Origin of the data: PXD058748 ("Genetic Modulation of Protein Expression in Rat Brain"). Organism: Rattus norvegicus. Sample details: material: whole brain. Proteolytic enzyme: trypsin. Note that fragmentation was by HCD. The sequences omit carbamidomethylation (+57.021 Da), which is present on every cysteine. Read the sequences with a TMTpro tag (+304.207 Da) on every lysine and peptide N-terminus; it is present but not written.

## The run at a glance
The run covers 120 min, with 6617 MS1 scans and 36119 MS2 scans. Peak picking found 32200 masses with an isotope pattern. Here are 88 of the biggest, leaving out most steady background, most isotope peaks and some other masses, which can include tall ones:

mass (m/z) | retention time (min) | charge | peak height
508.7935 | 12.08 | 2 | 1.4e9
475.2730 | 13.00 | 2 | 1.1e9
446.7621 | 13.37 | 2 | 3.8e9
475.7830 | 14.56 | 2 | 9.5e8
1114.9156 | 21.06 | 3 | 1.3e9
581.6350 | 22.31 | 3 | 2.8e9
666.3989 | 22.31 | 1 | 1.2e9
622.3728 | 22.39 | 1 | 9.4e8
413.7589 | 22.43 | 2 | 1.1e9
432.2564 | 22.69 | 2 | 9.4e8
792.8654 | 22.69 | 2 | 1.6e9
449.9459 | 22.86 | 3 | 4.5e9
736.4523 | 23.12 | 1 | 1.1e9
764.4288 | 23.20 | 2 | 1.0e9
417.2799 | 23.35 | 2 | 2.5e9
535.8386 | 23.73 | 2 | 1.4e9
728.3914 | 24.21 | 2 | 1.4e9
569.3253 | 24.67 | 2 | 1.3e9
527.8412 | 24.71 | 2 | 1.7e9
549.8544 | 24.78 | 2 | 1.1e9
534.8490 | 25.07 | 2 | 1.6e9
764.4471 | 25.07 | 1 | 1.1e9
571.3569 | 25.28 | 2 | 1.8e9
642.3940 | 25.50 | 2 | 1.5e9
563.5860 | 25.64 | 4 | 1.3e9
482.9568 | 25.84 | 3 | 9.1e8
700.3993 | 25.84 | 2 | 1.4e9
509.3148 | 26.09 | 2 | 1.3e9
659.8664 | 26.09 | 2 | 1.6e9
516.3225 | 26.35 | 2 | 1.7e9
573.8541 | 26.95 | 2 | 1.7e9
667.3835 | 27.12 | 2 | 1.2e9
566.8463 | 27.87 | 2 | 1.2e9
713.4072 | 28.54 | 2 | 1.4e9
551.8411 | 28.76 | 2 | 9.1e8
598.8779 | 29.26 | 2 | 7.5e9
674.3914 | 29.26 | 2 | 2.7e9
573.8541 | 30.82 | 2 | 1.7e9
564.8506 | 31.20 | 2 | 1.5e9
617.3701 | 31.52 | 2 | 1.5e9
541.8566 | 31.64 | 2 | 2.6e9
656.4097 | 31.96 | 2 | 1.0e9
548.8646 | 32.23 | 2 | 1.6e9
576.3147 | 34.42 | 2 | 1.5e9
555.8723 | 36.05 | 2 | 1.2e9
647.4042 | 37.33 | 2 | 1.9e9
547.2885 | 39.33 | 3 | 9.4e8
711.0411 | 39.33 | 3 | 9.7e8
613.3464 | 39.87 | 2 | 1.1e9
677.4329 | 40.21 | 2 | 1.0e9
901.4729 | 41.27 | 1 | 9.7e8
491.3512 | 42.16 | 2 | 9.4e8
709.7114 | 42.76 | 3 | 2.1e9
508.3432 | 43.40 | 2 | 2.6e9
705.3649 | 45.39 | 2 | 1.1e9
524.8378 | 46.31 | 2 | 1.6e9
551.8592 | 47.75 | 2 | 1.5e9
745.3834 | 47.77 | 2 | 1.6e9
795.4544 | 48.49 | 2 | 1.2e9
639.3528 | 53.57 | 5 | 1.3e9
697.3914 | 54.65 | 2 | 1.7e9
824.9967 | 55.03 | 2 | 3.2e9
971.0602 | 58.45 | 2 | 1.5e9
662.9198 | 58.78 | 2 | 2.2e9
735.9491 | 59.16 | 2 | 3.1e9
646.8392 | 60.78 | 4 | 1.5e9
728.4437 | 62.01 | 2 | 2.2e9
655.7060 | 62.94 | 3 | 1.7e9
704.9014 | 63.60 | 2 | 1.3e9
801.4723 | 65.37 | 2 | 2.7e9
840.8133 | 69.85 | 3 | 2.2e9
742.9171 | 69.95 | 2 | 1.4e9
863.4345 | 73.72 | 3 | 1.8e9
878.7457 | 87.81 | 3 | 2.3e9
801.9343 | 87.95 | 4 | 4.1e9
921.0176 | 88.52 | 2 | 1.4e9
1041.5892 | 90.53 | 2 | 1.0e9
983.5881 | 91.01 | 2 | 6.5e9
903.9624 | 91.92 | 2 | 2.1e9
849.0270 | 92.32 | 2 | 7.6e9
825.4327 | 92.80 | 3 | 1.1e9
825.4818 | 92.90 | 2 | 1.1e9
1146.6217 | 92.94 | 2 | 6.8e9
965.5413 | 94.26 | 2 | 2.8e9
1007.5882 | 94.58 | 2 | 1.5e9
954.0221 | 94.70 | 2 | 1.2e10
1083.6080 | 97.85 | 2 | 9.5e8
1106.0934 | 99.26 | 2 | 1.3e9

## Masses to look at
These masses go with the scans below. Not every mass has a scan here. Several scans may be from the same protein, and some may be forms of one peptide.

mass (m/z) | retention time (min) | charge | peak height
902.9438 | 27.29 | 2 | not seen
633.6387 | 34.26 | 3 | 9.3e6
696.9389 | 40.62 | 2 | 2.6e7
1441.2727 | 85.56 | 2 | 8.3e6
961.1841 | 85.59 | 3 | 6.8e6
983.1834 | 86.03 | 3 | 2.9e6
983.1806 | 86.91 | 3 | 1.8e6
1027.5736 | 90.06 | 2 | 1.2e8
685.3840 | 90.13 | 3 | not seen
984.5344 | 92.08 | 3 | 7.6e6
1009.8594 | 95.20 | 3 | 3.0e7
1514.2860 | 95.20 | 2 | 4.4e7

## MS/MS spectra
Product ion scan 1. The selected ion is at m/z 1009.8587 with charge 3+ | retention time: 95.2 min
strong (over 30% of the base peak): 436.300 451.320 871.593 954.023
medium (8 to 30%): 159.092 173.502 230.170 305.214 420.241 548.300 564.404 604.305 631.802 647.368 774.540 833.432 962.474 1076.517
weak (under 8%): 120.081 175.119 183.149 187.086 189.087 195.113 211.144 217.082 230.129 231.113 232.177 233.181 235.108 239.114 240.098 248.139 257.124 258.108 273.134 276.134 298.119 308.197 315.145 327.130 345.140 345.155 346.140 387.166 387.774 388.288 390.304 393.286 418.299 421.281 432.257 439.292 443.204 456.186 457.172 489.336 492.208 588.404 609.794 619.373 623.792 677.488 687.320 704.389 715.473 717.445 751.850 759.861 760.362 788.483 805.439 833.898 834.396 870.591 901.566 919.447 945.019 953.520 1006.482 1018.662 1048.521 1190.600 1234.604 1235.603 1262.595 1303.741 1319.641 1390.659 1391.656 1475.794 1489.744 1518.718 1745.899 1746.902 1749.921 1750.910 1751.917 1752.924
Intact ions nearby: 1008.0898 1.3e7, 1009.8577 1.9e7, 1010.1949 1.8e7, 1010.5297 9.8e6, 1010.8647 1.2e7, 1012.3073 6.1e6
Assignment: DQVGEENWQQFSEQFPPLLK (prob. 99%)
Identified fragments:
120.08 → Imm-F
159.09 → Imm-W
183.15 → int. PL-CO
189.09 → int. SE-CO
195.11 → int. PP
211.14 → int. PL
217.08 → int. SE
235.11 → int. FS
240.10 → int. EQ-H2O
248.14 → int. QF-CO
257.12 → int. QQ
258.11 → int. EQ
276.13 → int. QF
305.21 → tag ion
308.20 → int. PPL
315.15 → int. WQ
327.13 → int. SEQ-H2O
345.14 → int. SEQ
387.77 → y4^2
420.24 → b1
421.28 → int. PPLL
436.30 → y5^2
443.20 → int. WQQ
451.32 → y1
492.21 → int. QFSE
548.30 → b2
564.40 → y2
619.37 → a3
647.37 → b3
677.49 → y3
704.39 → b4
774.54 → y4
805.44 → a5
833.43 → b5
871.59 → y5
962.47 → b6
1018.66 → y6
1048.52 → a7
1076.52 → b7
1234.60 → a8
1235.60 → a8 iso1
1262.60 → b8
1390.66 → b9
1391.66 → b9 iso1
1518.72 → b10

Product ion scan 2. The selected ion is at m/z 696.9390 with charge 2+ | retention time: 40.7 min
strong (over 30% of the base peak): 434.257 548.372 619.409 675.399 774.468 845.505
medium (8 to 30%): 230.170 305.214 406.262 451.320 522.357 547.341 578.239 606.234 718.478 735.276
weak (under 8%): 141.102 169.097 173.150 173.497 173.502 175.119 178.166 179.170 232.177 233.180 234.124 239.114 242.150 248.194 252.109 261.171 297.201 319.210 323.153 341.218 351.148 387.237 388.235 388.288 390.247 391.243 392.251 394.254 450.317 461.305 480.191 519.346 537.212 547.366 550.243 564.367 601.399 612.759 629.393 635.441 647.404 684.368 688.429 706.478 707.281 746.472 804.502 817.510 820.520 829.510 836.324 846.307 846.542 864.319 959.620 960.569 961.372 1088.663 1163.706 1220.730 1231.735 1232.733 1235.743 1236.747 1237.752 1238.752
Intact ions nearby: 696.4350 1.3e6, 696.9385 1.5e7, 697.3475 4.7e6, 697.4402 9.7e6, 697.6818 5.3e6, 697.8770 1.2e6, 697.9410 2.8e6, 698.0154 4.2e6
Assignment: ELQVAPK (prob. 99%)
Identified fragments:
141.10 → int. AP-CO
169.10 → int. AP
242.15 → int. LQ
305.21 → tag ion
341.22 → int. LQV
406.26 → a1
434.26 → b1
451.32 → y1
519.35 → a2
547.34 → b2
548.37 → y2
601.40 → y3-H2O
619.41 → y3
647.40 → a3
675.40 → b3
688.43 → prec-NH3^2
718.48 → y4
746.47 → a4
774.47 → b4
817.51 → a5
829.51 → y5-NH3
845.51 → b5
846.54 → y5
959.62 → y6

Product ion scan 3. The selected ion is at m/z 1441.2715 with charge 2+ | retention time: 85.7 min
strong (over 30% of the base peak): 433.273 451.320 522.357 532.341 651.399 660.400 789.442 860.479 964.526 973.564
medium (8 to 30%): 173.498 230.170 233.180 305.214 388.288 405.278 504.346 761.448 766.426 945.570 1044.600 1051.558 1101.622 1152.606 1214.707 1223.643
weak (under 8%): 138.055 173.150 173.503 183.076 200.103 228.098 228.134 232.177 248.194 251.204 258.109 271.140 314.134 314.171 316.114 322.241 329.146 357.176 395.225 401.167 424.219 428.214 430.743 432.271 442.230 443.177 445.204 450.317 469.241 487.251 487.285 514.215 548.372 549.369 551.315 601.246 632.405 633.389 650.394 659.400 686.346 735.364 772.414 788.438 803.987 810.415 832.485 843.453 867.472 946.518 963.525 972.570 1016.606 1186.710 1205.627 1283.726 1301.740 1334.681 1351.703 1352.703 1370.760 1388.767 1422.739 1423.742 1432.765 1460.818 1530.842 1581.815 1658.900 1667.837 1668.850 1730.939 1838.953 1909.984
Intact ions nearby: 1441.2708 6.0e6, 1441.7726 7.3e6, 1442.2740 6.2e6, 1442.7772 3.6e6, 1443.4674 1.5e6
Assignment: QVQEAIAGISSAAQATSPTDEAK (prob. 99%)
Identified fragments:
200.10 → int. AQ
228.13 → int. VQ
258.11 → int. QE
271.14 → int. AAQ
305.21 → tag ion
314.13 → int. PTD
314.17 → int. EAI
316.11 → int. DEA
329.15 → int. QEA
357.18 → int. VQE
401.17 → int. SPTD
405.28 → a1
428.21 → int. VQEA
433.27 → b1
442.23 → int. QEAI
443.18 → int. PTDE
451.32 → y1
504.35 → a2
514.22 → int. PTDEA
522.36 → y2
532.34 → b2
632.41 → a3
633.39 → y3-H2O
651.40 → y3
660.40 → b3
761.45 → a4
766.43 → y4
772.41 → b4-NH3
789.44 → b4
832.49 → a5
843.45 → b5-NH3
860.48 → b5
867.47 → y5
945.57 → a6
946.52 → y6-H2O
964.53 → y6
973.56 → b6
1016.61 → a7
1044.60 → b7
1051.56 → y7
1101.62 → b8
1152.61 → y8
1186.71 → a9
1205.63 → y9-H2O
1214.71 → b9
1223.64 → y9
1283.73 → b10-H2O
1301.74 → b10
1334.68 → y10-NH3
1351.70 → y10
1352.70 → y10 iso1
1370.76 → b11-H2O
1388.77 → b11
1422.74 → y11
1423.74 → y11 iso1
1432.77 → prec-NH3^2
1530.84 → b13
1658.90 → b14
1667.84 → y14
1668.85 → y14 iso1

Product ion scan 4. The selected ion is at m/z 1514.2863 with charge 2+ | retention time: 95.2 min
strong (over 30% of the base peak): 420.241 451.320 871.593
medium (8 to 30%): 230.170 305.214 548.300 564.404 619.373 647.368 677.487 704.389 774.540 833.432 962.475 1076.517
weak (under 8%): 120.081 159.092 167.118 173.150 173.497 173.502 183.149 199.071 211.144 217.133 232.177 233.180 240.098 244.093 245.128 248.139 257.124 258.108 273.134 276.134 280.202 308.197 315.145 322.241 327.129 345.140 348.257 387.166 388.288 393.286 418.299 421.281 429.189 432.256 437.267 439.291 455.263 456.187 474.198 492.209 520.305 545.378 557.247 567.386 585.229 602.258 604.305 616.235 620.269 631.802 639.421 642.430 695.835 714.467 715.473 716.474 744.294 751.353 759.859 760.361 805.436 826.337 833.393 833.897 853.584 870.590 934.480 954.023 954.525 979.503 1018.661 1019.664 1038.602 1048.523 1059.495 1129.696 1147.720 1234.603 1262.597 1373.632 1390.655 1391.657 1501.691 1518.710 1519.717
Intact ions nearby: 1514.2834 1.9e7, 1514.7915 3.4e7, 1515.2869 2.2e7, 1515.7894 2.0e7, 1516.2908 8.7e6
The same neutral mass as scan 1, at another charge and at about the same time. The peaks in common include that scan's b9, b10, y1, y2, y3, y4, y5 and y6.
Assignment: DQVGEENWQQFSEQFPPLLK (prob. 99%)
Identified fragments:
120.08 → Imm-F
159.09 → Imm-W
183.15 → int. PL-CO
211.14 → int. PL
217.13 → int. FP-CO
240.10 → int. EQ-H2O
244.09 → int. EN
245.13 → int. FP
248.14 → int. QF-CO
257.12 → int. QQ
258.11 → int. EQ
276.13 → int. QF
305.21 → tag ion
308.20 → int. PPL
315.15 → int. WQ
327.13 → int. SEQ-H2O
345.14 → int. SEQ
420.24 → b1
421.28 → int. PPLL
429.19 → int. NWQ
451.32 → y1
455.26 → int. FPPL
492.21 → int. QFSE
520.31 → a2
548.30 → b2
557.25 → int. NWQQ
564.40 → y2
619.37 → a3
647.37 → b3
677.49 → y3
704.39 → b4
774.54 → y4
805.44 → a5
833.43 → b5
871.59 → y5
934.48 → a6
962.48 → b6
1018.66 → y6
1019.66 → y6 iso1
1048.52 → a7
1059.50 → b7-NH3
1076.52 → b7
1129.70 → y7-NH3
1234.60 → a8
1262.60 → b8
1373.63 → b9-NH3
1390.66 → b9
1391.66 → b9 iso1
1501.69 → b10-NH3
1518.71 → b10
1519.72 → b10 iso1

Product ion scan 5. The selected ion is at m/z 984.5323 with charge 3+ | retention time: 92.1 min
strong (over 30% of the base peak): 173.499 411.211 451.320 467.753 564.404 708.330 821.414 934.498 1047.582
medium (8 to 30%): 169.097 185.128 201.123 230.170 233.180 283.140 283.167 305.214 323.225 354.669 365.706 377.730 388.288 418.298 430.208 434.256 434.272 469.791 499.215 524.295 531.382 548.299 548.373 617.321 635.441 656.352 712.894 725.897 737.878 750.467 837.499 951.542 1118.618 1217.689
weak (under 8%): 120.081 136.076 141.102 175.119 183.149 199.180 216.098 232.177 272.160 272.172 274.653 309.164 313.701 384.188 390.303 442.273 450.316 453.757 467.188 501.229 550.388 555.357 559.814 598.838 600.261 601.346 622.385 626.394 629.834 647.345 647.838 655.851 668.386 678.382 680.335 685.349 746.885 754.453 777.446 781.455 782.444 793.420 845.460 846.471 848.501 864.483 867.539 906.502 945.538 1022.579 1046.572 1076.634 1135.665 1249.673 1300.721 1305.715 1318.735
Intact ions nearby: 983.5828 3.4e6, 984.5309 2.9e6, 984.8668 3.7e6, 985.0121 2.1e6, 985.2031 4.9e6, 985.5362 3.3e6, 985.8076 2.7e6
Assignment: ENCLILAVTPANTDLANSDALK (prob. 90%)
Identified fragments:
141.10 → int. PA-CO
169.10 → int. PA
185.13 → int. LA
201.12 → int. VT
216.10 → int. NT
272.16 → int. AVT
283.14 → int. PAN
305.21 → tag ion
384.19 → int. TPAN
434.26 → b1
451.32 → y1
499.22 → int. PANTD
548.30 → b2
564.40 → y2
635.44 → y3
680.34 → a3
708.33 → b3
750.47 → y4
793.42 → a4
821.41 → b4
837.50 → y5
906.50 → a5
934.50 → b5
951.54 → y6
1022.58 → y7
1047.58 → b6
1118.62 → b7
1135.67 → y8
1217.69 → b8
1300.72 → b9-H2O
1318.74 → b9

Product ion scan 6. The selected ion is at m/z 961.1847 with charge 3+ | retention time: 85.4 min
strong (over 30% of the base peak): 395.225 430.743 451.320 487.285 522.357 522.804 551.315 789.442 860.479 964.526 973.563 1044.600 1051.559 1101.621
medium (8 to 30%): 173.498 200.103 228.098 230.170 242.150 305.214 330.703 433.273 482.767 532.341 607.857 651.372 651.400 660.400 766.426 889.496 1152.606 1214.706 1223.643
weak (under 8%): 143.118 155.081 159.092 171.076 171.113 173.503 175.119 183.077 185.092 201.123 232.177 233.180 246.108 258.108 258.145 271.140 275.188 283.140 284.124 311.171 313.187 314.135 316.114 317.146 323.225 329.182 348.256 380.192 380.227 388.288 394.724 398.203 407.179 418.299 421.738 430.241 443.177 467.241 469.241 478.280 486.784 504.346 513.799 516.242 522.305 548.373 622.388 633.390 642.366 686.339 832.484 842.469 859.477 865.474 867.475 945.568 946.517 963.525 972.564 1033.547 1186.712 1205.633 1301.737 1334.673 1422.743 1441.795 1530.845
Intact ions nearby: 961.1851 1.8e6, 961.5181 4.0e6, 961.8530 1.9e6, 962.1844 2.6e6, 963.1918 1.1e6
The same neutral mass as scan 3, at another charge and at about the same time. Recurring here: scan 3's y3, y4, y5, y6, y7, y8, y9 and y11.
Assignment: QVQEAIAGISSAAQATSPTDEAK (prob. 99%)
Identified fragments:
143.12 → int. GI-CO
171.11 → int. GI
185.09 → int. SP
200.10 → int. AQ
201.12 → int. IS
228.10 → int. SSA-H2O
242.15 → int. IAG
246.11 → int. SSA
258.11 → int. QE
258.15 → int. GIS
271.14 → int. AAQ
305.21 → tag ion
313.19 → int. AIAG
314.14 → int. PTD
316.11 → int. DEA
317.15 → int. SSAA
329.18 → int. AGIS
433.27 → b1
443.18 → int. PTDE
451.32 → y1
482.77 → y6^2
504.35 → a2
522.36 → y2
532.34 → b2
633.39 → y3-H2O
651.40 → y3
660.40 → b3
766.43 → y4
789.44 → b4
832.48 → a5
842.47 → b5-H2O
860.48 → b5
867.48 → y5
945.57 → a6
946.52 → y6-H2O
964.53 → y6
973.56 → b6
1033.55 → y7-H2O
1044.60 → b7
1051.56 → y7
1101.62 → b8
1152.61 → y8
1186.71 → a9
1205.63 → y9-H2O
1214.71 → b9
1223.64 → y9
1301.74 → b10
1334.67 → y10-NH3
1422.74 → y11
1441.80 → b12-H2O
1530.85 → b13

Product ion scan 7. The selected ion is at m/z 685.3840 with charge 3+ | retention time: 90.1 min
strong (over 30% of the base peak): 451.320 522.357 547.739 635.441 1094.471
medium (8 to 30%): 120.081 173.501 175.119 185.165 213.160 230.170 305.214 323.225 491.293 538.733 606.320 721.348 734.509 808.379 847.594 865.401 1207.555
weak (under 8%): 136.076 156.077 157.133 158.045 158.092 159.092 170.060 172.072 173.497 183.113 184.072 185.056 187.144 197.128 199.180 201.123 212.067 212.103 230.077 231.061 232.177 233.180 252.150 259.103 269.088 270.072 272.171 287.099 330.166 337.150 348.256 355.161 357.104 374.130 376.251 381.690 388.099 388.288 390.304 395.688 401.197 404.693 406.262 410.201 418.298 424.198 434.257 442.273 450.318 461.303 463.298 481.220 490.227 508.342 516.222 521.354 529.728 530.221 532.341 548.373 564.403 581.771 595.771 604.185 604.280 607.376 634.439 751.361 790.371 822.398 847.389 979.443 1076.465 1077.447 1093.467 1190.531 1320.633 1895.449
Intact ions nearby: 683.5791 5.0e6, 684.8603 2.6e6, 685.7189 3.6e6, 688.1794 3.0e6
Assignment: WDDSGNDIIVLAK (prob. 99%)
Identified fragments:
159.09 → Imm-W
172.07 → int. GN
185.17 → int. IV-CO
213.16 → int. IV
230.08 → int. ND
231.06 → int. DD
259.10 → int. SGN
287.10 → int. GND
305.21 → tag ion
374.13 → int. DSGN
451.32 → y1
463.30 → a1
491.29 → b1
522.36 → y2
606.32 → b2
635.44 → y3
721.35 → b3
734.51 → y4
790.37 → b4-H2O
808.38 → b4
847.39 → b5-H2O
847.59 → y5
865.40 → b5
979.44 → b6
1076.47 → b7-H2O
1077.45 → b7-NH3
1094.47 → b7
1190.53 → b8-NH3
1207.56 → b8
1320.63 → b9

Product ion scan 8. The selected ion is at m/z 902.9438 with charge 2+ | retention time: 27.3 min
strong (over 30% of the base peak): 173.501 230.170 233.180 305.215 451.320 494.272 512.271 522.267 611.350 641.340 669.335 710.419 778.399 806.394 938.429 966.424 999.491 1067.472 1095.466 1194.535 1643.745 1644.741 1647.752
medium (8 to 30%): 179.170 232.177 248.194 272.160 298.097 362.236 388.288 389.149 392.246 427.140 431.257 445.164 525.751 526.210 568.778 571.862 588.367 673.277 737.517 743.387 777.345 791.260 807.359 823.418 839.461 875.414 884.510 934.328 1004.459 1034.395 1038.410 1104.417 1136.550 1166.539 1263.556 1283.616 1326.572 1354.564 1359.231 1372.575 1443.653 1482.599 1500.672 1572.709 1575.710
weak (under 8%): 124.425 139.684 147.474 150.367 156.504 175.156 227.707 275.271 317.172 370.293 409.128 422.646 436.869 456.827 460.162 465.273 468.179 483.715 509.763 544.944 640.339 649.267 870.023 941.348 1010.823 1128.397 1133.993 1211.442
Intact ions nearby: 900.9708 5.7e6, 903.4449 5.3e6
Assignment: GCFHCEVCK (prob. 99%)
Identified fragments:
298.10 → int. HC
305.22 → tag ion
362.24 → b1
389.15 → int. CEV
409.13 → int. HCE-H2O
427.14 → int. HCE
445.16 → int. CFH
451.32 → y1
483.72 → b5^2
494.27 → a2
522.27 → b2
526.21 → int. HCEV
568.78 → y6^2
611.35 → y2
641.34 → a3
669.34 → b3
710.42 → y3
778.40 → a4
806.39 → b4
839.46 → y4
938.43 → a5
966.42 → b5
999.49 → y5
1067.47 → a6
1095.47 → b6
1136.55 → y6
1166.54 → a7
1194.54 → b7
1283.62 → y7
1326.57 → a8
1354.56 → b8
1443.65 → y8

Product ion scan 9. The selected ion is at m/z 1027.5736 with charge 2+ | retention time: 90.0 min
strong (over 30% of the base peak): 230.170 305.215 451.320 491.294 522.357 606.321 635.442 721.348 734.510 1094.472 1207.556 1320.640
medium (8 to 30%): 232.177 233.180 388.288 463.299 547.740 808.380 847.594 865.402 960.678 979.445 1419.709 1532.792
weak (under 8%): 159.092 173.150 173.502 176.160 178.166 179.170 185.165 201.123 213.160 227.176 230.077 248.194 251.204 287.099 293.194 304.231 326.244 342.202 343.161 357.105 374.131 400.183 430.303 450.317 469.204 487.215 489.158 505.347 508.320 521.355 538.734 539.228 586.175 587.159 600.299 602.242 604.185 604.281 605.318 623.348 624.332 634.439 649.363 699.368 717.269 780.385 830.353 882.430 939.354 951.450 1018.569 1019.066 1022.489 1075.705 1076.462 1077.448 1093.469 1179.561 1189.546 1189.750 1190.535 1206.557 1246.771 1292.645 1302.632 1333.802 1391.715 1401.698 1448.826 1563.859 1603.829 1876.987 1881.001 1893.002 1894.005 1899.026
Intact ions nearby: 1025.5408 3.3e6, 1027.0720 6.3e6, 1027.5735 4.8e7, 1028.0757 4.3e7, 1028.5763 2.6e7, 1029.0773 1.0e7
Same neutral mass as scan 7, in a different charge state and at about the same time. The peaks in common include scan 7's b7, b8, b9, y1, y2, y3, y4 and y5.
Assignment: WDDSGNDIIVLAK (prob. 99%)
Identified fragments:
159.09 → Imm-W
185.17 → int. IV-CO
213.16 → int. IV
227.18 → int. II
230.08 → int. ND
287.10 → int. GND
305.22 → tag ion
326.24 → int. IIV
342.20 → int. DII
343.16 → int. NDI
374.13 → int. DSGN
400.18 → int. GNDI
451.32 → y1
463.30 → a1
491.29 → b1
522.36 → y2
606.32 → b2
635.44 → y3
721.35 → b3
734.51 → y4
780.39 → a4
808.38 → b4
847.59 → y5
865.40 → b5
951.45 → a6
960.68 → y6
979.45 → b6
1018.57 → prec-H2O^2
1019.07 → prec-NH3^2
1075.71 → y7
1076.46 → b7-H2O
1077.45 → b7-NH3
1094.47 → b7
1179.56 → a8
1189.55 → b8-H2O
1189.75 → y8
1190.54 → b8-NH3
1207.56 → b8
1246.77 → y9
1292.65 → a9
1302.63 → b9-H2O
1320.64 → b9
1333.80 → y10
1391.72 → a10
1401.70 → b10-H2O
1419.71 → b10
1448.83 → y11
1532.79 → b11
1563.86 → y12
1603.83 → b12

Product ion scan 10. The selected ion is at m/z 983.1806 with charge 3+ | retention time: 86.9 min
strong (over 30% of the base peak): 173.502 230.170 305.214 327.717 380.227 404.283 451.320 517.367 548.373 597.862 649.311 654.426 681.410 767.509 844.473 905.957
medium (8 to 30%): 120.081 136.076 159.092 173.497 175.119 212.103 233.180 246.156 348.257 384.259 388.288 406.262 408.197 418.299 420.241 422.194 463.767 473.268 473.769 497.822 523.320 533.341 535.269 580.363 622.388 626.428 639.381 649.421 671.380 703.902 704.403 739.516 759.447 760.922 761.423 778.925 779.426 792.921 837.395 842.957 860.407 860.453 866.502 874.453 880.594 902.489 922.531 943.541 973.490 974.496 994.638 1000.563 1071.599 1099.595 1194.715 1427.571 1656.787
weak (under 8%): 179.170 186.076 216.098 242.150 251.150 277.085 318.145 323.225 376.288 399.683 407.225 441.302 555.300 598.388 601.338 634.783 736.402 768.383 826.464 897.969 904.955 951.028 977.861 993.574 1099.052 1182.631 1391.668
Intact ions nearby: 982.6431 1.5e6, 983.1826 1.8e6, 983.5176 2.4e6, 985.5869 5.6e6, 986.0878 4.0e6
Assignment: VIHIINAEM[+15.9949]ENYEAGVYTEK (prob. 99%)
Identified fragments:
136.08 → Imm-Y
251.15 → int. IH
277.09 → int. EM[+15.9949]
305.21 → tag ion
327.72 → b3^2
376.29 → a1
384.26 → b4^2
404.28 → b1
451.32 → y1
497.82 → b6^2
517.37 → b2
533.34 → b7^2
580.36 → y2
597.86 → b8^2
626.43 → a3
654.43 → b3
671.38 → b9^2
681.41 → y3
739.52 → a4
767.51 → b4
792.92 → b11^2
826.46 → y4-H2O
844.47 → y4
874.45 → b12^2
880.59 → b5
943.54 → y5
974.50 → b14^2
994.64 → b6
1000.56 → y6
1071.60 → y7
1182.63 → y8-H2O
1194.72 → b8

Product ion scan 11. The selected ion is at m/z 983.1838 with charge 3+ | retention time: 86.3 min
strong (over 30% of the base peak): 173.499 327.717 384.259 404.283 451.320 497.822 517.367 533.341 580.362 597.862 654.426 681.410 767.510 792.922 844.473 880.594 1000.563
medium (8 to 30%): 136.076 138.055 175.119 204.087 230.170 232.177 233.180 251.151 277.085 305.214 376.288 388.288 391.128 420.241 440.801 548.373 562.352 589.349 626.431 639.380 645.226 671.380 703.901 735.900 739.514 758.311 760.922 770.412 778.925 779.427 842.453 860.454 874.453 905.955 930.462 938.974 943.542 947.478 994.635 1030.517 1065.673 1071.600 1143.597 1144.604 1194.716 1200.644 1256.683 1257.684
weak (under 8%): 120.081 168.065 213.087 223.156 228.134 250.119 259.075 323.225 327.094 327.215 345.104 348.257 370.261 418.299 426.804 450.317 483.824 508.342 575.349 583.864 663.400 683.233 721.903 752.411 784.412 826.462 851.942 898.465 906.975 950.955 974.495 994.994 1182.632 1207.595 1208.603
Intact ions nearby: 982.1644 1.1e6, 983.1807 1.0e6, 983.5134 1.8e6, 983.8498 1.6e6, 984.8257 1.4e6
The same precursor as scan 10. Shared peaks include scan 10's b14^2, y1, y2, y3, y4, y5, y6 and y7.
Assignment: VIHIINAEM[+15.9949]ENYEAGVYTEK (prob. 99%)
Identified fragments:
136.08 → Imm-Y
223.16 → int. IH-CO
228.13 → int. IN
251.15 → int. IH
259.08 → int. EM[+15.9949]-H2O
277.09 → int. EM[+15.9949]
305.21 → tag ion
327.72 → b3^2
376.29 → a1
384.26 → b4^2
391.13 → int. M[+15.9949]EN
404.28 → b1
440.80 → b5^2
451.32 → y1
497.82 → b6^2
517.37 → b2
533.34 → b7^2
562.35 → y2-H2O
580.36 → y2
589.35 → b8-NH3^2
597.86 → b8^2
626.43 → a3
654.43 → b3
663.40 → y3-H2O
671.38 → b9^2
681.41 → y3
735.90 → b10^2
739.51 → a4
767.51 → b4
784.41 → b11-NH3^2
792.92 → b11^2
826.46 → y4-H2O
844.47 → y4
874.45 → b12^2
880.59 → b5
930.46 → b13-NH3^2
938.97 → b13^2
943.54 → y5
974.50 → b14^2
994.64 → b6
1000.56 → y6
1065.67 → b7
1071.60 → y7
1182.63 → y8-H2O
1194.72 → b8
1200.64 → y8

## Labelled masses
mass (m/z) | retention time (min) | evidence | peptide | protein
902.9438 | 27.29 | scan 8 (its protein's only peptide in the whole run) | GCFHCEVCK | Nebl (rests on one peptide)
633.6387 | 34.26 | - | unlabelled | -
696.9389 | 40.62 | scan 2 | ELQVAPK | Syt5
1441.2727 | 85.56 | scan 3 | QVQEAIAGISSAAQATSPTDEAK | Ctnna2
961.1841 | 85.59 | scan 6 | QVQEAIAGISSAAQATSPTDEAK | Ctnna2
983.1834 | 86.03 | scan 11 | VIHIINAEM[+15.9949]ENYEAGVYTEK | Ctnna2
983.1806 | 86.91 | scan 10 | VIHIINAEM[+15.9949]ENYEAGVYTEK | Ctnna2
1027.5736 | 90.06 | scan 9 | WDDSGNDIIVLAK | Ctnna2
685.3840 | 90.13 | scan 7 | WDDSGNDIIVLAK | Ctnna2
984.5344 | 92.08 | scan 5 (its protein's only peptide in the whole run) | ENCLILAVTPANTDLANSDALK | Dnm3 (rests on one peptide)
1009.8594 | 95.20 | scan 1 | DQVGEENWQQFSEQFPPLLK | Tnpo2
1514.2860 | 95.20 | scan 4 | DQVGEENWQQFSEQFPPLLK | Tnpo2

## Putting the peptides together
- Scans 3, 6, 7, 9, 10 and 11: 3 peptides of Catenin alpha-2 (Ctnna2, A0ABK0LFY4). These scans cover residues 259-281, 563-582 and 717-729 of its 966 residues.